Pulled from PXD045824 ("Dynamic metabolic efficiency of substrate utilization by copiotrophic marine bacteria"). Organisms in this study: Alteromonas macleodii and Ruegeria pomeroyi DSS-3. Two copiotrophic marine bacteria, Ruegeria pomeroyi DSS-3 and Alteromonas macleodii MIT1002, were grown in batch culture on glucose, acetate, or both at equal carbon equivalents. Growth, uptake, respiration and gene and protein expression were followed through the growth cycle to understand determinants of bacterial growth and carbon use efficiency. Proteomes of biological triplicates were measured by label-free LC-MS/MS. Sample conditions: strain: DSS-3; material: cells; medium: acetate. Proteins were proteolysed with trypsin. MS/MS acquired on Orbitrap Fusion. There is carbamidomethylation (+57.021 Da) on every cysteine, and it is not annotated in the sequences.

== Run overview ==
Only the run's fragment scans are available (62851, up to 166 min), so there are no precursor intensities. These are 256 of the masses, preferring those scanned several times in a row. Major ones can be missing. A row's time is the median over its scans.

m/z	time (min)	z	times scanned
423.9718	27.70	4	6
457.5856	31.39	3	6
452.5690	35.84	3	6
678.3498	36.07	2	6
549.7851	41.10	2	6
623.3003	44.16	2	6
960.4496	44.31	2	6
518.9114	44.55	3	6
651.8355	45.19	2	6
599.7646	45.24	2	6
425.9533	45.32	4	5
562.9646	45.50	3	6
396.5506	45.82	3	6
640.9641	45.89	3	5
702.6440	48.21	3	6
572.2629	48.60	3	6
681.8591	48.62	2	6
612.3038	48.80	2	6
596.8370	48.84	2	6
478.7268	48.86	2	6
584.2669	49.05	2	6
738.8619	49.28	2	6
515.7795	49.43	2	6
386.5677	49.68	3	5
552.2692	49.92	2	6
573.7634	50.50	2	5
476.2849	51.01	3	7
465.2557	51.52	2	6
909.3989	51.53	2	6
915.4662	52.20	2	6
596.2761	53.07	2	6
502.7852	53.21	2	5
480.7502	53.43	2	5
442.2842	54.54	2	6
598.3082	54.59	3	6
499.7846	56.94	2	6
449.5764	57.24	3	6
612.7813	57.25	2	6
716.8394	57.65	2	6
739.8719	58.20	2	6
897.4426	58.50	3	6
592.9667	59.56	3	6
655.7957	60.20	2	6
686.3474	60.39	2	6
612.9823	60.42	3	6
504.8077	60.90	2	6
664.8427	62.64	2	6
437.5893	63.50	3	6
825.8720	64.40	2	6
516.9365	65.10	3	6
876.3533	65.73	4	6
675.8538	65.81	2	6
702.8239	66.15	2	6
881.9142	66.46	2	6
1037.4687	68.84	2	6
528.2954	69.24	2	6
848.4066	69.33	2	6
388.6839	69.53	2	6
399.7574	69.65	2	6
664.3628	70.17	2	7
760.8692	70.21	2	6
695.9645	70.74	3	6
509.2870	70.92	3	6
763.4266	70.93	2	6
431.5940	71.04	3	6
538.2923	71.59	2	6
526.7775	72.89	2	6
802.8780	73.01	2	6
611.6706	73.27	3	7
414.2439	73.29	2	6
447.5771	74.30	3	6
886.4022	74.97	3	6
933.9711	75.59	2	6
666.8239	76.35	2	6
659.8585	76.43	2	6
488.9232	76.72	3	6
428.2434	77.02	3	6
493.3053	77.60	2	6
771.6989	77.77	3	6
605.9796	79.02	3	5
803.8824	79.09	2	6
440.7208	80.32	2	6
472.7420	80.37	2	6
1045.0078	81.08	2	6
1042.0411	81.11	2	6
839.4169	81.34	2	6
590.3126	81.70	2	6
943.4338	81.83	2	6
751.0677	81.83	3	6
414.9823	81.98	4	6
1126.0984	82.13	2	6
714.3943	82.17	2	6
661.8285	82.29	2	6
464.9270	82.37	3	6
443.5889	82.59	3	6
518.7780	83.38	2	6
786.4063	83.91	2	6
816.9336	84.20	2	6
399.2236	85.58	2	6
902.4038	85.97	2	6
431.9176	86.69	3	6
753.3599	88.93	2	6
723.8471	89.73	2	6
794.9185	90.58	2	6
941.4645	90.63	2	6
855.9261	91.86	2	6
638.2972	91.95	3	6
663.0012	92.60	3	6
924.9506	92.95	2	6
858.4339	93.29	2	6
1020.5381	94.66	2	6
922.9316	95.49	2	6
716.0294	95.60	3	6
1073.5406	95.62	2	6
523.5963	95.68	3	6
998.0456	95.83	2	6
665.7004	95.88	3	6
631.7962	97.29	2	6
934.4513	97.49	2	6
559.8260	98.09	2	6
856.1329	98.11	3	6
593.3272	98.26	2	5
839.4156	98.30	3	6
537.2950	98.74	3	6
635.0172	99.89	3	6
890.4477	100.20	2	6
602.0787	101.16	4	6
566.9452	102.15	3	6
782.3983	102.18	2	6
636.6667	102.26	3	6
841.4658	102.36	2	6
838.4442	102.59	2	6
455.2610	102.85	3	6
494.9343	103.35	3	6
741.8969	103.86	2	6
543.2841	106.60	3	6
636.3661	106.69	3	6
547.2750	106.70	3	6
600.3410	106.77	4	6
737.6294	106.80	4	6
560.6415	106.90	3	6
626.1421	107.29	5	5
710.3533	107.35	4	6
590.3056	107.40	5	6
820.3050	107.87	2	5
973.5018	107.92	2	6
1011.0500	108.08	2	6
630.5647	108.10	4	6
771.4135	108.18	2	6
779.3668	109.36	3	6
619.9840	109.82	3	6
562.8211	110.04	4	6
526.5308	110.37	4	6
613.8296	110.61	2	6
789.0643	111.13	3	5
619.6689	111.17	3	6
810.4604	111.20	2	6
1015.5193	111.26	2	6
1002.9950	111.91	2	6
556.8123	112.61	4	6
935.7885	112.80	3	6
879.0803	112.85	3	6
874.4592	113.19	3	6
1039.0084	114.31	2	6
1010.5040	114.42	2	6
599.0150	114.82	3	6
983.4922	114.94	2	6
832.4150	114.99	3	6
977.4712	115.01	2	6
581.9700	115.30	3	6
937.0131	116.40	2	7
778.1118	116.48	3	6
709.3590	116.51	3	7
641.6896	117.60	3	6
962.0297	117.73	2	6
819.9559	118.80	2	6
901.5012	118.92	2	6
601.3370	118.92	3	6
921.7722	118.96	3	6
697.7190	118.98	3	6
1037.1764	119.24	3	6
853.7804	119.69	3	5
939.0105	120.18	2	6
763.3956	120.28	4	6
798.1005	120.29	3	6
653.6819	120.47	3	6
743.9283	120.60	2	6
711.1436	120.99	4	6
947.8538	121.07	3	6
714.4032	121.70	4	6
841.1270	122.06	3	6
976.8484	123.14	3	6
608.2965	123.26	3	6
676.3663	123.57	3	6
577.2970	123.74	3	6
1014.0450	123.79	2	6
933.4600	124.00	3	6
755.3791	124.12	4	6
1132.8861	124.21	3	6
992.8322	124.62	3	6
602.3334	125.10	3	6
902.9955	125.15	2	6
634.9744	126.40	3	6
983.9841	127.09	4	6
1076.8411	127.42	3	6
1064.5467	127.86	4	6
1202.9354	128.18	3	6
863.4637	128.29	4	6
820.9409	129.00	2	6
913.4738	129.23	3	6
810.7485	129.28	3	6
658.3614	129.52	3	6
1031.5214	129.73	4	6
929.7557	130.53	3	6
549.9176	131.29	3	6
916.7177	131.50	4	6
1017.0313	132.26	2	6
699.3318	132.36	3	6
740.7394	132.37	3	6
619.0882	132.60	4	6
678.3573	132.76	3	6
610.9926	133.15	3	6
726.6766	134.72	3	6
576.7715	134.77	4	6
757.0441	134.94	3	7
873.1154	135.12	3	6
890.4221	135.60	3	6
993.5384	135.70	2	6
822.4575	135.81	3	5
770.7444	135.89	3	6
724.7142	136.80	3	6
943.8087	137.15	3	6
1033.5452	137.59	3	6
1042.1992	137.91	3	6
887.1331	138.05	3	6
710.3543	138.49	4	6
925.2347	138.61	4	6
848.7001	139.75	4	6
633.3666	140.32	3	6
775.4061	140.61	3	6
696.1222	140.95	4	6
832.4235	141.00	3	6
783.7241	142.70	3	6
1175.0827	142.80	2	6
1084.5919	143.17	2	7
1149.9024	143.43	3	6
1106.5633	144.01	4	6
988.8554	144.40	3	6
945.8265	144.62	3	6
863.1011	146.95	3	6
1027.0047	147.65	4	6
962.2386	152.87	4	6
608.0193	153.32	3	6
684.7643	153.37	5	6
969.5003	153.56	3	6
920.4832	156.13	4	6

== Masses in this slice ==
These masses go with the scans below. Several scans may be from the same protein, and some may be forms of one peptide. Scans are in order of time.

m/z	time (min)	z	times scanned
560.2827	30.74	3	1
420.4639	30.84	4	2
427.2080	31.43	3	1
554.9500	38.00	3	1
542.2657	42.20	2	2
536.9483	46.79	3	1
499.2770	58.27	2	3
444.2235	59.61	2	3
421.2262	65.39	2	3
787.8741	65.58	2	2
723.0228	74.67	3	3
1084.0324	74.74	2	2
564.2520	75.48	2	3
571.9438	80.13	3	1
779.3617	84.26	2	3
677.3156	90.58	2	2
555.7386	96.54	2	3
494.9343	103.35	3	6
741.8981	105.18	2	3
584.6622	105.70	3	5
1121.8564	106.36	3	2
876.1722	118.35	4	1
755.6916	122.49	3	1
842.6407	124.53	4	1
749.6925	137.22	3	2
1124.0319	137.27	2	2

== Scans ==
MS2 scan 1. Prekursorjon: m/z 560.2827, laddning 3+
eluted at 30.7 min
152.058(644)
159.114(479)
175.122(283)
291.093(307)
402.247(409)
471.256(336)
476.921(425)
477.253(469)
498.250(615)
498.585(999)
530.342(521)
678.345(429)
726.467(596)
Peptide: SVHSEHM(+15.99)EPVKGGIR [0.90]
From: Glutamate dehydrogenase (SPO1743, Q5LSM4)
Annotation: a2+ at 159.114; y1+ at 175.122; y4+ at 402.247; y13+++ at 498.250; y13+++ isotope at 498.585; y5+ at 530.342; y12++ at 678.345; y7+ at 726.467

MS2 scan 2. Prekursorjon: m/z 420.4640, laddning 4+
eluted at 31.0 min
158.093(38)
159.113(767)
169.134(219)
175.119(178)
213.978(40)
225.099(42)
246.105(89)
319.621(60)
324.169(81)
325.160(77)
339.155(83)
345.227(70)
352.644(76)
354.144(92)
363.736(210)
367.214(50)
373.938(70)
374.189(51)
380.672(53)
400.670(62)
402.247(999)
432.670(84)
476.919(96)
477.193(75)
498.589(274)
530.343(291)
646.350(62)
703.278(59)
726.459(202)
Same neutral mass as scan 1, at another charge and at about the same time. Recurring here: scan 1's y1+, y4+, y5+ and y7+.
Peptide: SVHSEHM(+15.99)EPVKGGIR [0.99]
From: Glutamate dehydrogenase (SPO1743, Q5LSM4)
Annotation: y1-NH3+ at 158.093; a2+ at 159.113; y1+ at 175.119; int. HS at 225.099; b3+ at 324.169; b6++ at 339.155; y3+ at 345.227; int. HSE at 354.144; y7++ at 363.736; y13++++ at 373.938; y13++++ isotope at 374.189; y4+ at 402.247; b8++ at 477.193; y5+ at 530.343; y7+ at 726.459

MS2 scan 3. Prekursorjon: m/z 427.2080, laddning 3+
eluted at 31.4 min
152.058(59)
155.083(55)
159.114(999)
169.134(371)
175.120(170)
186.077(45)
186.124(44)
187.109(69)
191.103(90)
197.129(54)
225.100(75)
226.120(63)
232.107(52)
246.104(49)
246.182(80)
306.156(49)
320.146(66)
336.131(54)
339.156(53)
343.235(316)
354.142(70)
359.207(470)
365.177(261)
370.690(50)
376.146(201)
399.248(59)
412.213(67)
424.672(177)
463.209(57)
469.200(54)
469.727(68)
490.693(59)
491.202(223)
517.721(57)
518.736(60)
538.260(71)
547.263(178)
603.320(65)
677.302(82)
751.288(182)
Peptide: SVHSEHMEPVK [0.99]
From: Glutamate dehydrogenase (SPO1743, Q5LSM4)
Annotation: a2+ at 159.114; int. PV-CO at 169.134; b2+ at 187.109; int. PV at 197.129; int. HS at 225.100; y2+ at 246.182; b3-H2O+ at 306.156; int. HSE-H2O at 336.131; b6++ at 339.156; y3+ at 343.235; int. HSE at 354.142; y9+++ at 365.177; y6++ at 370.690; b8++ at 469.200; y8-H2O++ at 469.727; int. HSEH at 491.202; b9++ at 517.721; y9-H2O++ at 538.260; y9++ at 547.263; y5+ at 603.320; b6+ at 677.302

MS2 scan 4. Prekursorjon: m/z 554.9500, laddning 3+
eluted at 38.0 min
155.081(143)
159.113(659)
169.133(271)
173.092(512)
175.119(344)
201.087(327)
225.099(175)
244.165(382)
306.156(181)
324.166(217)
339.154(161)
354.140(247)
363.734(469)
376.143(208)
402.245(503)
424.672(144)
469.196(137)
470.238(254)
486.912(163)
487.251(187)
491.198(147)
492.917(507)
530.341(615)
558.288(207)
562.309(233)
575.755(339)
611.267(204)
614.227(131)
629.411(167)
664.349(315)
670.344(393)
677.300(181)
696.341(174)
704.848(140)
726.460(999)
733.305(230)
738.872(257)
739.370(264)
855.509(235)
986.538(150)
Relative to scan 1, the neutral mass is about 16.00 Da lighter. Shared peaks include scan 1's y1+, y4+, y5+ and y7+. Shifted by that mass, divided by the ion's charge: scan 1's y12++ to 670.344, y13+++ to 492.917.
Peptide: SVHSEHMEPVKGGIR [0.99]
From: Glutamate dehydrogenase (SPO1743, Q5LSM4)
Annotation: a2+ at 159.113; y1+ at 175.119; int. HS at 225.099; b3-H2O+ at 306.156; b3+ at 324.166; b6++ at 339.154; int. HSE at 354.140; y7++ at 363.734; y4+ at 402.245; b8++ at 469.196; int. HSEH at 491.198; y13+++ at 492.917; y5+ at 530.341; y10++ at 562.309; y6+ at 629.411; y12++ at 670.344; b6+ at 677.300; y7+ at 726.460; y13++ at 738.872; y13++ isotope at 739.370; y8+ at 855.509; y9+ at 986.538

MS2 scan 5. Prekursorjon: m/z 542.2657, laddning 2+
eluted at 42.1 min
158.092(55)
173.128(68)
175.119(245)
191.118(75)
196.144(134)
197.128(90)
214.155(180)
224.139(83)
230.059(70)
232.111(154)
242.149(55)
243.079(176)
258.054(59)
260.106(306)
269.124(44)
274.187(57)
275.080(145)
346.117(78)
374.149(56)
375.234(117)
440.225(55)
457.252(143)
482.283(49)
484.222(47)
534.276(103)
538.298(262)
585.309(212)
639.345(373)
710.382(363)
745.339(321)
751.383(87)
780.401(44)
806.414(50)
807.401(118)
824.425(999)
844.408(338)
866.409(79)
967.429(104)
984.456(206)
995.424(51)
Peptide: VCNATYTVR [0.99]
From: Glutamate dehydrogenase (SPO1743, Q5LSM4)
Annotation: y1-NH3+ at 158.092; y1+ at 175.119; a2+ at 232.111; b2+ at 260.106; y2+ at 274.187; int. CN at 275.080; int. CNA at 346.117; b3+ at 374.149; y3+ at 375.234; y8-NH3++ at 484.222; y4+ at 538.298; y5+ at 639.345; y6+ at 710.382; y7-H2O+ at 806.414; y7-NH3+ at 807.401; y7+ at 824.425; y8-NH3+ at 967.429; y8+ at 984.456

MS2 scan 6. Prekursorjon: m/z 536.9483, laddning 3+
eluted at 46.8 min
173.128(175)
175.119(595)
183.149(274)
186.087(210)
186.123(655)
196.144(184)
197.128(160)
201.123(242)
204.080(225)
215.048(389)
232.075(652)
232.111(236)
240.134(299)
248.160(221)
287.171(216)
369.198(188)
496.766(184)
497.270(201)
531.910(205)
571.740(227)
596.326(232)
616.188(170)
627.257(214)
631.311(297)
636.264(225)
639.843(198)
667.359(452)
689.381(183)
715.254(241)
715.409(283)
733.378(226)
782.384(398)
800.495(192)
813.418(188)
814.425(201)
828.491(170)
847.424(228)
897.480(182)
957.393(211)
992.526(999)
Peptide: ACVTGKPLN(+0.98)AGGIHGR [0.99]
From: Glutamate dehydrogenase (SPO1743, Q5LSM4)
Annotation: y1+ at 175.119; int. AGG at 186.087; a2+ at 204.080; b2+ at 232.075; int. TGK at 287.171; y3+ at 369.198; y10++ at 496.766; y10++ isotope at 497.270; y6+ at 596.326; y13++ at 639.843; y7+ at 667.359; y14++ at 689.381; y8+ at 782.384; y10+ at 992.526

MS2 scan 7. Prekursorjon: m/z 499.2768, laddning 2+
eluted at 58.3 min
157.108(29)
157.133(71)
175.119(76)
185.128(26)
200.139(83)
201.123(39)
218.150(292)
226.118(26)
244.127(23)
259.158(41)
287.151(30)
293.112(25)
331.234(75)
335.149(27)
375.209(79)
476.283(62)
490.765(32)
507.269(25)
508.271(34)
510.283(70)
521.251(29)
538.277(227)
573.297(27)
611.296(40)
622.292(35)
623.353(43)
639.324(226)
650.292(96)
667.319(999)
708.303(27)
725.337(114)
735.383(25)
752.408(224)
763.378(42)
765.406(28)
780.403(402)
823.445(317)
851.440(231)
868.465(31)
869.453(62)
Peptide: RFAYELAK [0.99]
From: Glutamate dehydrogenase (SPO1743, Q5LSM4)
Annotation: int. LA-CO at 157.133; int. LA at 185.128; y2-H2O+ at 200.139; y2-NH3+ at 201.123; y2+ at 218.150; b2-NH3+ at 287.151; int. YE at 293.112; y3+ at 331.234; b3+ at 375.209; precursor-NH3++ at 490.765; a4+ at 510.283; b4-NH3+ at 521.251; b4+ at 538.277; a5+ at 639.324; b5-NH3+ at 650.292; b5+ at 667.319; a6+ at 752.408; b6-NH3+ at 763.378; b6+ at 780.403; a7+ at 823.445; b7+ at 851.440

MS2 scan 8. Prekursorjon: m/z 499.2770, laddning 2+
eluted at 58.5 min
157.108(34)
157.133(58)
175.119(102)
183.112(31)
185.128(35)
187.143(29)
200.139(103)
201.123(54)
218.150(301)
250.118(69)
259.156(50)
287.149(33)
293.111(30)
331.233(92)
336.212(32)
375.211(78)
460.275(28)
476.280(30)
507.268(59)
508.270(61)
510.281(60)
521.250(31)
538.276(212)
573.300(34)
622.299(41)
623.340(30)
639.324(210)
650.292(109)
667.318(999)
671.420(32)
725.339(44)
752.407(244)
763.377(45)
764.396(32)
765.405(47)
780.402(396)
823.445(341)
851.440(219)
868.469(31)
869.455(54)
The same precursor as scan 7 and at about the same time. Shared peaks include that scan's b3+, b4+, b5+, b6+, b7+, y2+ and y3+.
Peptide: RFAYELAK [0.99]
From: Glutamate dehydrogenase (SPO1743, Q5LSM4)
Annotation: int. LA-CO at 157.133; int. LA at 185.128; y2-H2O+ at 200.139; y2-NH3+ at 201.123; y2+ at 218.150; b2-NH3+ at 287.149; int. YE at 293.111; y3+ at 331.233; b3+ at 375.211; y4+ at 460.275; a4+ at 510.281; b4-NH3+ at 521.250; b4+ at 538.276; y5+ at 623.340; a5+ at 639.324; b5-NH3+ at 650.292; b5+ at 667.318; a6+ at 752.407; b6-NH3+ at 763.377; b6+ at 780.402; a7+ at 823.445; b7+ at 851.440

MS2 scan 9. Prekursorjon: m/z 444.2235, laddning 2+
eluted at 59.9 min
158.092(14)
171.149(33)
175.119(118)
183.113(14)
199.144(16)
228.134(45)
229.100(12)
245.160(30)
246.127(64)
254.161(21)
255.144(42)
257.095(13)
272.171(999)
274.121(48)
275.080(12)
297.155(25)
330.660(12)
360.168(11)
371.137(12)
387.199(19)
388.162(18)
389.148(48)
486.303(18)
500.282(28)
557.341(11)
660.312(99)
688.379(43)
Peptide: GGLCIDPR [0.99]
From: Glutamate dehydrogenase (SPO1743, Q5LSM4)
Annotation: y1-NH3+ at 158.092; y1+ at 175.119; b3+ at 228.134; int. LC-CO at 246.127; y2-H2O+ at 254.161; y2-NH3+ at 255.144; y2+ at 272.171; int. LC at 274.121; y5++ at 330.660; a4+ at 360.168; y3+ at 387.199; b4+ at 388.162; int. CID at 389.148; y4+ at 500.282; y5+ at 660.312

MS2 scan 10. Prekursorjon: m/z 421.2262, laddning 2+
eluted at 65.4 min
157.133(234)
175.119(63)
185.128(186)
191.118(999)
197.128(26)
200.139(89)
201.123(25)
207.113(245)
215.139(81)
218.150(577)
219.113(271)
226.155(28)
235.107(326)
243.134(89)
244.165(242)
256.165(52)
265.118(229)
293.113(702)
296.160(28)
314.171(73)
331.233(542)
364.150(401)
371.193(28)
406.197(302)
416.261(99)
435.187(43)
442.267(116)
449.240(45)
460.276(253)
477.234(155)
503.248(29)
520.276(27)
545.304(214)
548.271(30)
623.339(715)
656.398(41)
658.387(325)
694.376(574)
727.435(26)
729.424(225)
Against scan 7, this peptide measures about 156.10 Da lighter. Shared peaks include that scan's y2+ and y3+. Shifted by that mass: that scan's b3+ to 219.113 (b2+ here).
Peptide: FAYELAK [0.99]
From: Glutamate dehydrogenase (SPO1743, Q5LSM4)
Annotation: int. LA-CO at 157.133; int. LA at 185.128; a2+ at 191.118; y2-H2O+ at 200.139; y2-NH3+ at 201.123; int. AY-CO at 207.113; int. EL-CO at 215.139; y2+ at 218.150; b2+ at 219.113; int. AY at 235.107; int. EL at 243.134; int. YE-CO at 265.118; int. YE at 293.113; int. ELA-H2O at 296.160; int. ELA at 314.171; y3+ at 331.233; int. AYE at 364.150; int. YEL at 406.197; y4-H2O+ at 442.267; y4+ at 460.276; int. AYEL at 477.234; y5+ at 623.339; y6+ at 694.376

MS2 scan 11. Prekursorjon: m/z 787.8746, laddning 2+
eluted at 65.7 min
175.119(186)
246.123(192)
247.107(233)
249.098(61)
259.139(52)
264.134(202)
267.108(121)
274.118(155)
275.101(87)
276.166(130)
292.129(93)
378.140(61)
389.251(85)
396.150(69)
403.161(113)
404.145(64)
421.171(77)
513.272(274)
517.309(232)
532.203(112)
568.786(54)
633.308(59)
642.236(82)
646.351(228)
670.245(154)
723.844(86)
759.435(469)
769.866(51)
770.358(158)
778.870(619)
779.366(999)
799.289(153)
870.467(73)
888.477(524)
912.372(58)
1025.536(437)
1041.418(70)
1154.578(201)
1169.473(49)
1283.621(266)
Peptide: QYEEHELEQITR [0.99]
From: Glutamate dehydrogenase (SPO1743, Q5LSM4)
Annotation: y1+ at 175.119; int. EH-H2O at 249.098; y2-NH3+ at 259.139; a2+ at 264.134; int. EH at 267.108; b2-H2O+ at 274.118; b2-NH3+ at 275.101; y2+ at 276.166; b2+ at 292.129; int. EEH-H2O at 378.140; y3+ at 389.251; int. EEH at 396.150; b3-H2O+ at 403.161; b3-NH3+ at 404.145; b3+ at 421.171; y8++ at 513.272; y4+ at 517.309; b4-H2O+ at 532.203; y9-H2O++ at 568.786; y10-H2O++ at 633.308; y5+ at 646.351; b5-NH3+ at 670.245; y11++ at 723.844; y6+ at 759.435; precursor-H2O++ at 778.870; precursor-NH3++ at 779.366; b6-NH3+ at 799.289; y7-H2O+ at 870.467; y7+ at 888.477; b7-NH3+ at 912.372; y8+ at 1025.536; b8-NH3+ at 1041.418; y9+ at 1154.578; b9-NH3+ at 1169.473; y10+ at 1283.621

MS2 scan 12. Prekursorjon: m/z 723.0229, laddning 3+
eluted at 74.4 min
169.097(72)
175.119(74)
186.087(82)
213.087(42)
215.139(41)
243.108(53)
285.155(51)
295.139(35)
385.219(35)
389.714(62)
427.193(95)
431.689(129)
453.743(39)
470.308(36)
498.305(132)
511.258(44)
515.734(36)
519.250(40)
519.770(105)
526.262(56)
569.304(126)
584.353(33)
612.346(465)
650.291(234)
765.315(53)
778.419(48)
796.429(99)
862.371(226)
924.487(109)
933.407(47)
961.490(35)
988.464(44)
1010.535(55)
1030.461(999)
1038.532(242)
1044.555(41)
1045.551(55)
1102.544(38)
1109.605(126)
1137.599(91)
Peptide: RDLINPSQNVPAPDMGTGER [0.99]
From: Glutamate dehydrogenase (SPO1743, Q5LSM4)
Annotation: int. PA at 169.097; y1+ at 175.119; int. PD at 213.087; int. QN at 243.108; b3+ at 385.219; b7-H2O++ at 389.714; int. NPSQ at 427.193; y8++ at 431.689; b8-H2O++ at 453.743; a4+ at 470.308; b4+ at 498.305; b9-NH3++ at 511.258; y10++ at 515.734; y5+ at 519.250; b9++ at 519.770; int. PSQNV at 526.262; b10++ at 569.304; a5+ at 584.353; b5+ at 612.346; y6+ at 650.291; y7+ at 765.315; b7-H2O+ at 778.419; b7+ at 796.429; y8+ at 862.371; b8+ at 924.487; y9+ at 933.407; b19-NH3++ at 988.464; a9+ at 1010.535; y10+ at 1030.461; b9+ at 1038.532; a10+ at 1109.605; b10+ at 1137.599

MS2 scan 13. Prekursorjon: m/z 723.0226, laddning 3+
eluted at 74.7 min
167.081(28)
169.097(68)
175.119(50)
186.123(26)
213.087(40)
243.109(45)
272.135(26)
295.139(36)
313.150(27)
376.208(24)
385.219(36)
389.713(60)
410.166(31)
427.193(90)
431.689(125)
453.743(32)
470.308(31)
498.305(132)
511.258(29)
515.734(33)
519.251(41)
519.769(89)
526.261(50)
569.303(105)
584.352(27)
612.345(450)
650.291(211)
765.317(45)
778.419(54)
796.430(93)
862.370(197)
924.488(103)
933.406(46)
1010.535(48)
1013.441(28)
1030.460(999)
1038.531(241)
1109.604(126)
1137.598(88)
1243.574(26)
The same precursor as scan 12 and at about the same time. Shared peaks include that scan's y5+, y6+, y7+, y8+, y8++, y9+, y10+ and y10++.
Peptide: RDLINPSQNVPAPDMGTGER [0.99]
From: Glutamate dehydrogenase (SPO1743, Q5LSM4)
Annotation: int. PA at 169.097; y1+ at 175.119; int. PD at 213.087; int. QN at 243.109; b2+ at 272.135; int. PSQ-H2O at 295.139; int. PSQ at 313.150; b3+ at 385.219; b7-H2O++ at 389.713; int. NPSQ at 427.193; y8++ at 431.689; b8-H2O++ at 453.743; a4+ at 470.308; b4+ at 498.305; b9-NH3++ at 511.258; y10++ at 515.734; y5+ at 519.251; b9++ at 519.769; int. PSQNV at 526.261; b10++ at 569.303; a5+ at 584.352; b5+ at 612.345; y6+ at 650.291; y7+ at 765.317; b7-H2O+ at 778.419; b7+ at 796.430; y8+ at 862.370; b8+ at 924.488; y9+ at 933.406; a9+ at 1010.535; y10-NH3+ at 1013.441; y10+ at 1030.460; b9+ at 1038.531; a10+ at 1109.604; b10+ at 1137.598; y12+ at 1243.574

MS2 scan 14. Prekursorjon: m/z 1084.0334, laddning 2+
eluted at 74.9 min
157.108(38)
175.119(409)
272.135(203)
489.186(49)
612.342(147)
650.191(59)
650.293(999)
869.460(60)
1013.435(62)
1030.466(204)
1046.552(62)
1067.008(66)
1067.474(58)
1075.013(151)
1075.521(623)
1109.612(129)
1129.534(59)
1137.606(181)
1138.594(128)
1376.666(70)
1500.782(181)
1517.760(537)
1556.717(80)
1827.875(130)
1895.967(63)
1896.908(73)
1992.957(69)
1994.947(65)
Same neutral mass as scan 12, in a different charge state. Recurring here: scan 12's b5+, b10+, y1+, y6+ and y10+.
Peptide: RDLINPSQNVPAPDMGTGER [0.90]
From: Glutamate dehydrogenase (SPO1743, Q5LSM4)
Annotation: y1-H2O+ at 157.108; y1+ at 175.119; b2+ at 272.135; b5+ at 612.342; y6+ at 650.293; y10-NH3+ at 1013.435; y10+ at 1030.466; precursor-H2O++ at 1075.013; precursor-NH3++ at 1075.521; a10+ at 1109.612; y11+ at 1129.534; b10+ at 1137.606; b14+ at 1517.760; b19+ at 1992.957

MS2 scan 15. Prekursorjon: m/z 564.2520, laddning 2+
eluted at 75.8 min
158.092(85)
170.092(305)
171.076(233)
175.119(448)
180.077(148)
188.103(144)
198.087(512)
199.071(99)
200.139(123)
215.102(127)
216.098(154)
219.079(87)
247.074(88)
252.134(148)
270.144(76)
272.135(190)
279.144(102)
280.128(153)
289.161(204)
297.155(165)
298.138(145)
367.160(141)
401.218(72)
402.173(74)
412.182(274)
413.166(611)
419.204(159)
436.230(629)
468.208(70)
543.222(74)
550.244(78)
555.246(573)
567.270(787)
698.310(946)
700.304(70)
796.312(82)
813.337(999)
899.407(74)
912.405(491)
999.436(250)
Peptide: QSVDMMFNR [0.99]
From: Glutamate dehydrogenase (SPO1743, Q5LSM4)
Annotation: y1-NH3+ at 158.092; y1+ at 175.119; a2+ at 188.103; b2-H2O+ at 198.087; b2-NH3+ at 199.071; int. VD at 215.102; b2+ at 216.098; int. DM-CO at 219.079; int. DM at 247.074; y2-NH3+ at 272.135; y2+ at 289.161; b3-H2O+ at 297.155; b3-NH3+ at 298.138; b4-H2O+ at 412.182; b4-NH3+ at 413.166; y3-NH3+ at 419.204; y3+ at 436.230; b5-H2O+ at 543.222; y4-NH3+ at 550.244; precursor-H2O++ at 555.246; y4+ at 567.270; y5+ at 698.310; y6-NH3+ at 796.312; y6+ at 813.337; y7+ at 912.405; y8+ at 999.436

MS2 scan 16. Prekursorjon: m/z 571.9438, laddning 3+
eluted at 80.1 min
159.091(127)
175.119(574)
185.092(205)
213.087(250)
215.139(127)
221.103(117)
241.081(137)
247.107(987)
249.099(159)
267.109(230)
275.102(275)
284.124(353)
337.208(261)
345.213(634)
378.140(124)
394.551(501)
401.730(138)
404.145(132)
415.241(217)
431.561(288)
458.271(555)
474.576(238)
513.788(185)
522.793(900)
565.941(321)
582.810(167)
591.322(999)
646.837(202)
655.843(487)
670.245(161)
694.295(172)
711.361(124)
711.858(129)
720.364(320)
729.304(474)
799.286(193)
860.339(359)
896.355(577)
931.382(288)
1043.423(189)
Peptide: (-17.03)-QYEEHELEQITRR [0.99]
From: Glutamate dehydrogenase (SPO1743, Q5LSM4)
Annotation: y1+ at 175.119; int. IT at 215.139; a2+ at 247.107; int. EH-H2O at 249.099; int. EH at 267.109; b2+ at 275.102; y5++ at 337.208; y6++ at 401.730; b3+ at 404.145; y3-NH3+ at 415.241; y7++ at 458.271; y8-H2O++ at 513.788; y8++ at 522.793; precursor-H2O+++ at 565.941; y9-NH3++ at 582.810; y9++ at 591.322; y10-H2O++ at 646.837; y10++ at 655.843; b5+ at 670.245; y11-H2O++ at 711.361; y11-NH3++ at 711.858; y11++ at 720.364; b6+ at 799.286

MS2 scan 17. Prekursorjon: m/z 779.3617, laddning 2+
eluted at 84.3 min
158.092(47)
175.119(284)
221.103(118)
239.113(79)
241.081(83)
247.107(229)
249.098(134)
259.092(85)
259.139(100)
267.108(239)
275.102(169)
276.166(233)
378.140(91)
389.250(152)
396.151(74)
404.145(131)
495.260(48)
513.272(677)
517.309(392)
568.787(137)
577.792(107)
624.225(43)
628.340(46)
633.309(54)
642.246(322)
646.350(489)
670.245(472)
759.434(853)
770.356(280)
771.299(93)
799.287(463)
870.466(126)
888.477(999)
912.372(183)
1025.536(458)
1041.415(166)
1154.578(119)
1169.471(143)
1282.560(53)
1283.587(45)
Against scan 11, the neutral mass is about 17.03 Da lighter. The peaks in common include that scan's y3+, y4+, y5+, y6+, y7+, y8+, y8++ and y9+. Moved by the same mass: that scan's b2+ to 275.102, b3+ to 404.145.
Peptide: (-17.03)-QYEEHELEQITR [0.99]
From: Glutamate dehydrogenase (SPO1743, Q5LSM4)
Annotation: y1-NH3+ at 158.092; y1+ at 175.119; int. EH-CO at 239.113; int. EE-H2O at 241.081; a2+ at 247.107; int. EH-H2O at 249.098; int. EE at 259.092; y2-NH3+ at 259.139; int. EH at 267.108; b2+ at 275.102; y2+ at 276.166; int. EEH-H2O at 378.140; y3+ at 389.250; int. EEH at 396.151; b3+ at 404.145; y8++ at 513.272; y4+ at 517.309; y9-H2O++ at 568.787; y9++ at 577.792; y5-H2O+ at 628.340; y10-H2O++ at 633.309; y5+ at 646.350; b5+ at 670.245; y6+ at 759.434; precursor-H2O++ at 770.356; b6+ at 799.287; y7-H2O+ at 870.466; y7+ at 888.477; b7+ at 912.372; y8+ at 1025.536; b8+ at 1041.415; y9+ at 1154.578; b9+ at 1169.471; b10+ at 1282.560

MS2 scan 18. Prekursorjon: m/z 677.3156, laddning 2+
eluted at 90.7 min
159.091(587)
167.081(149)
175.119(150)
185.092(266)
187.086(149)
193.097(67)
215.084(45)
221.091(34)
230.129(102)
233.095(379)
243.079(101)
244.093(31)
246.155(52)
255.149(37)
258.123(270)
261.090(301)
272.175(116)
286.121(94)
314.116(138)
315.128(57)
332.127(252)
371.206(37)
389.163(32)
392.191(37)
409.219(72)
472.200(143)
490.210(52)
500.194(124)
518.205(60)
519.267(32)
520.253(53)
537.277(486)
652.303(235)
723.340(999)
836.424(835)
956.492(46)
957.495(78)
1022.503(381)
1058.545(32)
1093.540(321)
Peptide: EMAWIADQYAR [0.99]
From: Glutamate dehydrogenase (SPO1743, Q5LSM4)
Annotation: imm W at 159.091; y1+ at 175.119; int. AW-CO at 230.129; a2+ at 233.095; b2-H2O+ at 243.079; int. DQ at 244.093; y2+ at 246.155; int. AW at 258.123; b2+ at 261.090; b3-H2O+ at 314.116; int. ADQ at 315.128; b3+ at 332.127; int. AWI at 371.206; int. MAW at 389.163; y3-NH3+ at 392.191; y3+ at 409.219; a4+ at 490.210; b4-H2O+ at 500.194; b4+ at 518.205; y4-H2O+ at 519.267; y4-NH3+ at 520.253; y4+ at 537.277; y5+ at 652.303; y6+ at 723.340; y7+ at 836.424; y8+ at 1022.503; y9+ at 1093.540

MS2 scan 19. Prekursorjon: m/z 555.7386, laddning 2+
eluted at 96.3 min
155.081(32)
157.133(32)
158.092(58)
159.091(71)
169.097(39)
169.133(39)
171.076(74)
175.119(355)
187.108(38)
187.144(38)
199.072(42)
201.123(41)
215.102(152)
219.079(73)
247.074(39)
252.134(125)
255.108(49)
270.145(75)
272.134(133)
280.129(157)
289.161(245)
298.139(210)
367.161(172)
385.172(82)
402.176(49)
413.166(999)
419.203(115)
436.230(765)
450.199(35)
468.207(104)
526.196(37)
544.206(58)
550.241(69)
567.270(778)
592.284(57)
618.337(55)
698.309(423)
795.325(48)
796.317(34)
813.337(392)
Compared with scan 15, the neutral mass is about 17.03 Da lighter. Recurring here: scan 15's y1+, y2+, y3+, y4+, y5+ and y6+. Shifted by that mass: scan 15's b2+ to 199.072.
Peptide: (-17.03)-QSVDMMFNR [0.99]
From: Glutamate dehydrogenase (SPO1743, Q5LSM4)
Annotation: y1-NH3+ at 158.092; int. SV-H2O at 169.097; a2+ at 171.076; y1+ at 175.119; int. SV at 187.108; b2+ at 199.072; int. VD at 215.102; int. DM-CO at 219.079; int. DM at 247.074; a3+ at 270.145; y2-NH3+ at 272.134; b3-H2O+ at 280.129; y2+ at 289.161; b3+ at 298.139; a4+ at 385.172; b4+ at 413.166; y3-NH3+ at 419.203; y3+ at 436.230; b5-H2O+ at 526.196; b5+ at 544.206; y4-NH3+ at 550.241; y4+ at 567.270; y5+ at 698.309; y6-H2O+ at 795.325; y6-NH3+ at 796.317; y6+ at 813.337

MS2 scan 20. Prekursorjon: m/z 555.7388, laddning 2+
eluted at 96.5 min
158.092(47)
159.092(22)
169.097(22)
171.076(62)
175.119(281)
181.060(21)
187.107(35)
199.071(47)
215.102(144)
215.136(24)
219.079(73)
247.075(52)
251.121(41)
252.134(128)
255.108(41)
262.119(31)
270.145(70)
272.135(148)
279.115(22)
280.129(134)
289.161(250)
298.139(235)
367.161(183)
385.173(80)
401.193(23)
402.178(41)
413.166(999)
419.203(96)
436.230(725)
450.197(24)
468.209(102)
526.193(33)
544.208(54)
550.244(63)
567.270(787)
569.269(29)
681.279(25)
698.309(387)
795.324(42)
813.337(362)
Same precursor as scan 19 and at about the same time. Recurring here: that scan's b4+, b5+, y1+, y2+, y3+, y4+, y5+ and y6+.
Peptide: (-17.03)-QSVDMMFNR [0.99]
From: Glutamate dehydrogenase (SPO1743, Q5LSM4)
Annotation: y1-NH3+ at 158.092; int. SV-H2O at 169.097; a2+ at 171.076; y1+ at 175.119; b2-H2O+ at 181.060; int. SV at 187.107; b2+ at 199.071; int. VD at 215.102; int. DM-CO at 219.079; int. DM at 247.075; int. MF-CO at 251.121; int. FN at 262.119; a3+ at 270.145; y2-NH3+ at 272.135; int. MF at 279.115; b3-H2O+ at 280.129; y2+ at 289.161; b3+ at 298.139; a4+ at 385.173; b4+ at 413.166; y3-NH3+ at 419.203; y3+ at 436.230; b5-H2O+ at 526.193; b5+ at 544.208; y4-NH3+ at 550.244; y4+ at 567.270; y5-NH3+ at 681.279; y5+ at 698.309; y6-H2O+ at 795.324; y6+ at 813.337

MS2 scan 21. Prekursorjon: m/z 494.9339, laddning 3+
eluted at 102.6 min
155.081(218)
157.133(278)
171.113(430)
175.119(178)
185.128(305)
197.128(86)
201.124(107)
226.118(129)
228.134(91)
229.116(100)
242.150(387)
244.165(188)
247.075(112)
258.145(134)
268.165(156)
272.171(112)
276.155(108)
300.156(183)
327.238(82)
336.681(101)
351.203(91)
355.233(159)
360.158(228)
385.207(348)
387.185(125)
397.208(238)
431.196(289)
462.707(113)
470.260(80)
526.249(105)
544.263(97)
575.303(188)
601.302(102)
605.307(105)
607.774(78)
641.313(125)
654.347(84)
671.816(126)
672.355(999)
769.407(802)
Peptide: AVALMDLPPGLEEK [0.99]
From: Glutamate dehydrogenase (SPO1743, Q5LSM4)
Annotation: int. PG at 155.081; int. AL-CO at 157.133; b2+ at 171.113; int. AL at 185.128; int. DL-CO at 201.124; int. DL at 229.116; b3+ at 242.150; int. MD at 247.075; y2-H2O+ at 258.145; int. PGL at 268.165; y2+ at 276.155; int. GLE at 300.156; a4+ at 327.238; y6++ at 336.681; b4+ at 355.233; int. LMD at 360.158; y7++ at 385.207; y3-H2O+ at 387.185; int. PGLE at 397.208; int. ALMD at 431.196; int. PGLEE at 526.249; y5+ at 575.303; b6+ at 601.302; y6-H2O+ at 654.347; y6+ at 672.355; y7+ at 769.407

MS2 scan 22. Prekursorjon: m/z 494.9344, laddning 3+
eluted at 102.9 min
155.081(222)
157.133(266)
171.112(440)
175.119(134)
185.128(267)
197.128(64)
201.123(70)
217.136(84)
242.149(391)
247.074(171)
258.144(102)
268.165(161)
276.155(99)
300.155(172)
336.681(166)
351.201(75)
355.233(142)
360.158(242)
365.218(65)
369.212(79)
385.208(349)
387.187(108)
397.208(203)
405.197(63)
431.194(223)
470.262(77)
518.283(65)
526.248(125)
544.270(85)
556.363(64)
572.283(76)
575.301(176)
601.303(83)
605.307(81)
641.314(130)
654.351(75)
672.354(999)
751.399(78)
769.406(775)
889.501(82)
The same precursor as scan 21 and at about the same time. The peaks in common include that scan's b4+, b6+, y2+, y5+, y6+, y6++, y7+ and y7++.
Peptide: AVALMDLPPGLEEK [0.99]
From: Glutamate dehydrogenase (SPO1743, Q5LSM4)
Annotation: int. PG at 155.081; int. AL-CO at 157.133; b2+ at 171.112; int. AL at 185.128; b3+ at 242.149; int. MD at 247.074; y2-H2O+ at 258.144; int. PGL at 268.165; y2+ at 276.155; int. GLE at 300.155; y6++ at 336.681; b4+ at 355.233; int. LMD at 360.158; int. LPPG at 365.218; y7++ at 385.208; y3-H2O+ at 387.187; int. PGLE at 397.208; y3+ at 405.197; int. ALMD at 431.194; y4+ at 518.283; int. PGLEE at 526.248; y5+ at 575.301; b6+ at 601.303; y6+ at 672.354; y7-H2O+ at 751.399; y7+ at 769.406

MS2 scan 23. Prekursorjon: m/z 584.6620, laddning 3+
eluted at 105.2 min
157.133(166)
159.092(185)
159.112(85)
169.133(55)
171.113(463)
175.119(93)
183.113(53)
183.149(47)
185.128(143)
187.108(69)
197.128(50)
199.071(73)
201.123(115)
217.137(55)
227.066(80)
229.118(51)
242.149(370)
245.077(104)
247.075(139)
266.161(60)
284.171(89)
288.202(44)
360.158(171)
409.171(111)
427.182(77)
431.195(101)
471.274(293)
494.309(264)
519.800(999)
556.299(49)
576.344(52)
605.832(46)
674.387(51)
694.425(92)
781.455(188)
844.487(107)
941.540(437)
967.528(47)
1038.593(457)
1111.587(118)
Relative to scan 22, this peptide measures about 269.18 Da heavier. Recurring here: that scan's b2+ and b3+. Moved by the same mass, divided by the ion's charge: scan 22's y3+ to 674.387 (y5+ here), y5+ to 844.487 (y7+ here), y6+ to 941.540 (y8+ here), y6++ to 471.274 (y8++ here), y7+ to 1038.593 (y9+ here).
Peptide: AVALMDLPPGLEEKIR [0.99]
From: Glutamate dehydrogenase (SPO1743, Q5LSM4)
Annotation: int. AL-CO at 157.133; b2+ at 171.113; y1+ at 175.119; int. AL at 185.128; int. DL-CO at 201.123; int. DL at 229.118; b3+ at 242.149; int. MD at 247.075; y2+ at 288.202; int. LMD at 360.158; int. ALMD at 431.195; y8++ at 471.274; y9++ at 519.800; y10++ at 576.344; y5+ at 674.387; y7+ at 844.487; y8+ at 941.540; y9+ at 1038.593

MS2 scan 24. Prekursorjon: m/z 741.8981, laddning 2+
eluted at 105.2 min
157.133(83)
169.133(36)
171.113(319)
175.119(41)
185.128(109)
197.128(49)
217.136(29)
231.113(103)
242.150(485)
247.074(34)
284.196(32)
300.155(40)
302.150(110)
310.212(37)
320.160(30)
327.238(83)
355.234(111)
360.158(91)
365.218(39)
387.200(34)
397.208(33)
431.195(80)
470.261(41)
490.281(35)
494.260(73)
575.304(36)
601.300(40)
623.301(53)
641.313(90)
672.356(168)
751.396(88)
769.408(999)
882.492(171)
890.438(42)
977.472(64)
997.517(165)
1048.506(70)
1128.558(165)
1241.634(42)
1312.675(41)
Same neutral mass as scan 22, in a different charge state, but 2 min later. Recurring here: scan 22's b2+, b3+, b4+, b6+, y5+, y6+ and y7+.
Peptide: AVALMDLPPGLEEK [0.99]
From: Glutamate dehydrogenase (SPO1743, Q5LSM4)
Annotation: int. AL-CO at 157.133; b2+ at 171.113; int. AL at 185.128; b3+ at 242.150; int. MD at 247.074; int. VAL at 284.196; int. GLE at 300.155; a4+ at 327.238; b4+ at 355.234; int. LMD at 360.158; int. LPPG at 365.218; int. PGLE at 397.208; int. ALMD at 431.195; int. PPGLE at 494.260; y5+ at 575.304; b6+ at 601.300; int. PPGLEE at 623.301; y6+ at 672.356; y7-H2O+ at 751.396; y7+ at 769.408; y8+ at 882.492; y9+ at 997.517; y10+ at 1128.558; y11+ at 1241.634; y12+ at 1312.675

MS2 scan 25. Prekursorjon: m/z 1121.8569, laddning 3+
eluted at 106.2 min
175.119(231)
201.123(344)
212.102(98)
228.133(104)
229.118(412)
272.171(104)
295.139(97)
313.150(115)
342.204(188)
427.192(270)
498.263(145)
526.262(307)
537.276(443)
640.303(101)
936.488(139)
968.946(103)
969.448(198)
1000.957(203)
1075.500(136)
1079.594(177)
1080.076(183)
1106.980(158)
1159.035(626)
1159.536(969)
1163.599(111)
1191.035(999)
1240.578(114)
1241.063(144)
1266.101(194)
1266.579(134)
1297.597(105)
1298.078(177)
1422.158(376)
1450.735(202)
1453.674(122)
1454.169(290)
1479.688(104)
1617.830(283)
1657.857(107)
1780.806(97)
Peptide: DLINPSQNVPAPDMGTGEREM(+15.99)AWIADQYAR picked at isotope +2 [0.50] / DLINPSQNVPAPDM(+15.99)GTGEREMAWIADQYAR picked at isotope +2 [0.25] / another sequence or form [0.25]
Too few site-determining ions to place the modification firmly.
From: Glutamate dehydrogenase (SPO1743, Q5LSM4), if the peptide is right
Annotation, assuming the first: y1+ at 175.119; a2+ at 201.123; b2+ at 229.118; int. PSQ-H2O at 295.139; int. PSQ at 313.150; b3+ at 342.204; int. NPSQ at 427.192; int. PSQNV at 526.262; y4+ at 537.276; y17-CH4SO++ at 968.946; y17-CH4SO++ isotope at 969.448; y17++ at 1000.957; y19++ at 1106.980; y21-CH4SO++ at 1159.035; y21-CH4SO++ isotope at 1159.536; y21++ at 1191.035; y10+ at 1240.578; y23++ at 1297.597; y26++ at 1453.674; y26++ isotope at 1454.169

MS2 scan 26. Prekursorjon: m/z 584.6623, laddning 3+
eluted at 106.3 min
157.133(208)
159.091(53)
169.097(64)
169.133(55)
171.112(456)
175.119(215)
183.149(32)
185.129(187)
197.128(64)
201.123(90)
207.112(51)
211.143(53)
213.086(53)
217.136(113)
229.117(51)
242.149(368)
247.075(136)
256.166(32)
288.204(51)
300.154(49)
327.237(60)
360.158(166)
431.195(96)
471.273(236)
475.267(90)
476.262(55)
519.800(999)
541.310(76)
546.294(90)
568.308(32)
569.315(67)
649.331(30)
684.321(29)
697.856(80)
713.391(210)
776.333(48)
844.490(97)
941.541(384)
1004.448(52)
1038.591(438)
Same precursor as scan 23. Shared peaks include scan 23's b3+, y1+, y2+, y7+, y8+, y8++, y9+ and y9++.
Peptide: AVALMDLPPGLEEKIR [0.90]
From: Glutamate dehydrogenase (SPO1743, Q5LSM4)
Annotation: int. AL-CO at 157.133; b2+ at 171.112; y1+ at 175.119; int. LP-CO at 183.149; int. AL at 185.129; int. DL-CO at 201.123; int. LP at 211.143; int. DL at 229.117; b3+ at 242.149; int. MD at 247.075; y2+ at 288.204; int. GLE at 300.154; int. LMD at 360.158; int. ALMD at 431.195; y8++ at 471.273; y9++ at 519.800; y7+ at 844.490; y8+ at 941.541; y9+ at 1038.591

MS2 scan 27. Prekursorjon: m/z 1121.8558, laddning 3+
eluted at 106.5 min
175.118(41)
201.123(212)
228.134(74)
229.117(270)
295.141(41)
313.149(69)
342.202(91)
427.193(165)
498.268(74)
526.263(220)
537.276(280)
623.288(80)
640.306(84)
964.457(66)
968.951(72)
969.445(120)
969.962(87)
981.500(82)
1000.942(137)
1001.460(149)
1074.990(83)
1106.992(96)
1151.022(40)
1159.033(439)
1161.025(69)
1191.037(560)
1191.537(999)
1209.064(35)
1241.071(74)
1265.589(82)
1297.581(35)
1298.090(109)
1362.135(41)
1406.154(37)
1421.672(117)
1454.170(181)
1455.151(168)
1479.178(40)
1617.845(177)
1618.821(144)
Peptide: DLINPSQNVPAPDMGTGEREM(+15.99)AWIADQYAR picked at isotope +2 [0.50] / DLINPSQNVPAPDM(+15.99)GTGEREMAWIADQYAR picked at isotope +2 [0.30] / another sequence or form [0.20]
Too few site-determining ions to place the modification firmly.
From: Glutamate dehydrogenase (SPO1743, Q5LSM4), if the peptide is right
Annotation, assuming the first: y1+ at 175.118; a2+ at 201.123; b2+ at 229.117; int. PSQ-H2O at 295.141; int. PSQ at 313.149; b3+ at 342.202; int. NPSQ at 427.193; int. PSQNV at 526.263; y4+ at 537.276; b9-NH3+ at 964.457; y17-CH4SO++ at 968.951; y17-CH4SO++ isotope at 969.445; b9+ at 981.500; y17++ at 1000.942; y19-CH4SO++ at 1074.990; y19++ at 1106.992; y21-CH4SO++ at 1159.033; y21++ at 1191.037; y21++ isotope at 1191.537; y23-CH4SO++ at 1265.589; y23++ at 1297.581; y23++ isotope at 1298.090

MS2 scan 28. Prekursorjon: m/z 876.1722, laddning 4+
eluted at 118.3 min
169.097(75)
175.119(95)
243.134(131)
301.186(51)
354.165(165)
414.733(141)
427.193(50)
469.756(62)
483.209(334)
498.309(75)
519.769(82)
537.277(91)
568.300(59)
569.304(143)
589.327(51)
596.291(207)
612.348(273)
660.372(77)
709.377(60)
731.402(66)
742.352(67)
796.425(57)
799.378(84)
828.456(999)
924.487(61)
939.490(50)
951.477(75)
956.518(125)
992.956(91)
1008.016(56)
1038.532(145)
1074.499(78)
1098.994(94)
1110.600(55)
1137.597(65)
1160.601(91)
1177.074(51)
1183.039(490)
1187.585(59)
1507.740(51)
Relative to scan 14, the neutral mass is about 1334.61 Da heavier. Shared peaks include that scan's b5+, b10+ and y1+.
Peptide: RDLINPSQNVPAPDMGTGEREMAWIADQYAR [0.90]
From: Glutamate dehydrogenase (SPO1743, Q5LSM4)
Annotation: y1+ at 175.119; int. NPSQ at 427.193; b9++ at 519.769; y4+ at 537.277; b10++ at 569.304; b5+ at 612.348; b7+ at 796.425; b8+ at 924.487; y17++ at 992.956; b9+ at 1038.532; y19++ at 1098.994; b10+ at 1137.597; y21++ at 1183.039

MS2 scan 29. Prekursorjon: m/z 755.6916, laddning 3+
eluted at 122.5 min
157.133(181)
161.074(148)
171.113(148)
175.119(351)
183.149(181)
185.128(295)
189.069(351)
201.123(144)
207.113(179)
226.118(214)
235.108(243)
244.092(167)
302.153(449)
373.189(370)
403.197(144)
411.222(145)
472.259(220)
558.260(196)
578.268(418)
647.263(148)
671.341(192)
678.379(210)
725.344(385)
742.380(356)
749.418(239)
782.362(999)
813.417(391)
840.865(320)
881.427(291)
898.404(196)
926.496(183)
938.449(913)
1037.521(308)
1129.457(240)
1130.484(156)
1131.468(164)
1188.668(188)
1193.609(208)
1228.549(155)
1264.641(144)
Peptide: YAMSVNQDEVEALAALM(+15.99)TYK picked at isotope +2 [0.80] / YAMSVN(+0.98)QDEVEALAALM(+15.99)TYK picked at isotope +1 [0.05] / another sequence or form [0.15]
Deamidation and a 13C precursor both add about 1 Da.
From: Glutamate dehydrogenase (SPO1743, Q5LSM4)
Annotation, assuming the first: a2+ at 207.113; b2+ at 235.108; int. AALM(+15.99) at 403.197; y3+ at 411.222; y4+ at 558.260; y5+ at 671.341; y6-CH4SO+ at 678.379; y6-NH3+ at 725.344; y6+ at 742.380; y7-CH4SO+ at 749.418; y7+ at 813.417; y8+ at 926.496

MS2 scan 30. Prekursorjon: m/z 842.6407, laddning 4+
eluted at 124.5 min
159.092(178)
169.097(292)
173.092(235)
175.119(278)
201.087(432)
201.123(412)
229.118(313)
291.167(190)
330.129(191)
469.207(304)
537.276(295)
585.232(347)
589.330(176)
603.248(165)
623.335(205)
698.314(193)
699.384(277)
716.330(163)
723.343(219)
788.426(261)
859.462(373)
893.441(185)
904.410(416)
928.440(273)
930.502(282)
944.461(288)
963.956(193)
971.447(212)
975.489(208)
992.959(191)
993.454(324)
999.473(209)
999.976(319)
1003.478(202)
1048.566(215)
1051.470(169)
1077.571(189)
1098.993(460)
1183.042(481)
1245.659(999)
Peptide: not identified

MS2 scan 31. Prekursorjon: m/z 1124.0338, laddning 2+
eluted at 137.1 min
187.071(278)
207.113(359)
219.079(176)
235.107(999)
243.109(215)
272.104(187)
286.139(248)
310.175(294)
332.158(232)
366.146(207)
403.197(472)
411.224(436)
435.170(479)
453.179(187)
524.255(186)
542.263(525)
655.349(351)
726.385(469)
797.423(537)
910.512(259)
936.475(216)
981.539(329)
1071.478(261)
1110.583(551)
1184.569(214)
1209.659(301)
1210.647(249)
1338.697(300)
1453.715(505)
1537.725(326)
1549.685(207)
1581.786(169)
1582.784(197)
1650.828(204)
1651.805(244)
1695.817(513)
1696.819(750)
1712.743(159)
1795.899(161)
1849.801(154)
Peptide: YAMSVNQDEVEALAALMTYK [0.99]
From: Glutamate dehydrogenase (SPO1743, Q5LSM4)
Annotation: a2+ at 207.113; int. MS at 219.079; b2+ at 235.107; int. NQ at 243.109; y2+ at 310.175; b3+ at 366.146; y3+ at 411.224; b4-H2O+ at 435.170; b4+ at 453.179; y4-H2O+ at 524.255; y4+ at 542.263; y5+ at 655.349; y6+ at 726.385; y7+ at 797.423; y8+ at 910.512; y9+ at 981.539; y10+ at 1110.583; y11+ at 1209.659; y12+ at 1338.697; y13+ at 1453.715; y14+ at 1581.786; y14+ isotope at 1582.784; y15+ at 1695.817; y15+ isotope at 1696.819
Another precursor seems to contribute: DAVAGSNMNEGGSYGIHYSYDLGGGASFEAGYR (3+, m/z 1124.82): b2+ at 187.071; b3+ at 286.139; y11+ at 1071.478; y12+ at 1184.569; y15+ at 1549.685; y16+ at 1712.743; y17+ at 1849.801

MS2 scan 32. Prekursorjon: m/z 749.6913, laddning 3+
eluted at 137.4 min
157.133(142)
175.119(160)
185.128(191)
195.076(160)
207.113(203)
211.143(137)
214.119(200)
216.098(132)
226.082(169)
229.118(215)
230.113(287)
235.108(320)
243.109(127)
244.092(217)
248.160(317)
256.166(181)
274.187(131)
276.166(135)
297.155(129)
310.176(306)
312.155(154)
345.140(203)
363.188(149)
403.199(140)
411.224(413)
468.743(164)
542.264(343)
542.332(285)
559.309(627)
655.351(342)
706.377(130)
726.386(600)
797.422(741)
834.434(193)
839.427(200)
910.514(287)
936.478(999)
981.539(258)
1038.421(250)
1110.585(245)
The same neutral mass as scan 31, at another charge and at about the same time. The peaks in common include scan 31's y3+, y4+, y5+, y6+, y7+, y8+, y9+ and y10+.
Peptide: YAMSVNQDEVEALAALMTYK [0.80] / YAM(+15.99)AVNQDEVEALAALMTYK [0.15]
Another sequence also explains some of the peaks.
From: Glutamate dehydrogenase (SPO1743, Q5LSM4), if the peptide is right
Annotation, assuming the first: int. AL-CO at 157.133; int. AL at 185.128; a2+ at 207.113; int. VN at 214.119; int. QD-CO at 216.098; int. EV at 229.118; b2+ at 235.108; int. NQ at 243.109; int. QD at 244.092; int. ALA at 256.166; y2+ at 310.176; y3+ at 411.224; y4+ at 542.264; y5+ at 655.351; y6+ at 726.386; y7+ at 797.422; y8+ at 910.514; y9+ at 981.539; b9+ at 1038.421; y10+ at 1110.585

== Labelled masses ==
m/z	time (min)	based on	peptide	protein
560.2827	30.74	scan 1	SVHSEHM(+15.99)EPVKGGIR	Glutamate dehydrogenase (Q5LSM4)
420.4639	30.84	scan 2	SVHSEHM(+15.99)EPVKGGIR	Glutamate dehydrogenase (Q5LSM4)
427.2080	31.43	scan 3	SVHSEHMEPVK	Glutamate dehydrogenase (Q5LSM4)
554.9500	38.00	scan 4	SVHSEHMEPVKGGIR	Glutamate dehydrogenase (Q5LSM4)
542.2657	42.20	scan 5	VCNATYTVR	Glutamate dehydrogenase (Q5LSM4)
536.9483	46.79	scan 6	ACVTGKPLN(+0.98)AGGIHGR	Glutamate dehydrogenase (Q5LSM4)
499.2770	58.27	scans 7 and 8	RFAYELAK	Glutamate dehydrogenase (Q5LSM4)
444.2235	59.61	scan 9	GGLCIDPR	Glutamate dehydrogenase (Q5LSM4)
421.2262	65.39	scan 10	FAYELAK	Glutamate dehydrogenase (Q5LSM4)
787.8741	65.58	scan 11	QYEEHELEQITR	Glutamate dehydrogenase (Q5LSM4)
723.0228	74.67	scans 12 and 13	RDLINPSQNVPAPDMGTGER	Glutamate dehydrogenase (Q5LSM4)
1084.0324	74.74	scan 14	RDLINPSQNVPAPDMGTGER	Glutamate dehydrogenase (Q5LSM4)
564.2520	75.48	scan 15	QSVDMMFNR	Glutamate dehydrogenase (Q5LSM4)
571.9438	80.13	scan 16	(-17.03)-QYEEHELEQITRR	Glutamate dehydrogenase (Q5LSM4)
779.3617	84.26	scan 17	(-17.03)-QYEEHELEQITR	Glutamate dehydrogenase (Q5LSM4)
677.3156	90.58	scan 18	EMAWIADQYAR	Glutamate dehydrogenase (Q5LSM4)
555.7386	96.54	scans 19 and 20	(-17.03)-QSVDMMFNR	Glutamate dehydrogenase (Q5LSM4)
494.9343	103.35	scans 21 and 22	AVALMDLPPGLEEK	Glutamate dehydrogenase (Q5LSM4)
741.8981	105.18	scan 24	AVALMDLPPGLEEK	Glutamate dehydrogenase (Q5LSM4)
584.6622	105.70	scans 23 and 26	AVALMDLPPGLEEKIR	Glutamate dehydrogenase (Q5LSM4)
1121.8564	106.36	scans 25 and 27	DLINPSQNVPAPDMGTGEREM(+15.99)AWIADQYAR picked at isotope +2 (uncertain)	Glutamate dehydrogenase (Q5LSM4), if the peptide is right
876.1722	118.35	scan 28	RDLINPSQNVPAPDMGTGEREMAWIADQYAR	Glutamate dehydrogenase (Q5LSM4)
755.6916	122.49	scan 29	YAMSVNQDEVEALAALM(+15.99)TYK picked at isotope +2 (uncertain)	Glutamate dehydrogenase (Q5LSM4)
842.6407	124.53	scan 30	no label	-
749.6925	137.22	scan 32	YAMSVNQDEVEALAALMTYK (uncertain)	Glutamate dehydrogenase (Q5LSM4), if the peptide is right
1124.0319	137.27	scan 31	YAMSVNQDEVEALAALMTYK	Glutamate dehydrogenase (Q5LSM4)

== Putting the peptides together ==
- Scans 1, 2, 3, 4, 5, 6, 7, 8, 9, 10, 11, 12, 13, 14, 15, 16, 17, 18, 19, 20, 21, 22, 23, 24, 26, 28, 29 and 31: 16 peptides of Glutamate dehydrogenase (SPO1743, Q5LSM4). These scans cover residues 11-44, 61-95, 108-166 and 176-191 of its 476 residues. Scans 25, 27 and 32 may belong here too.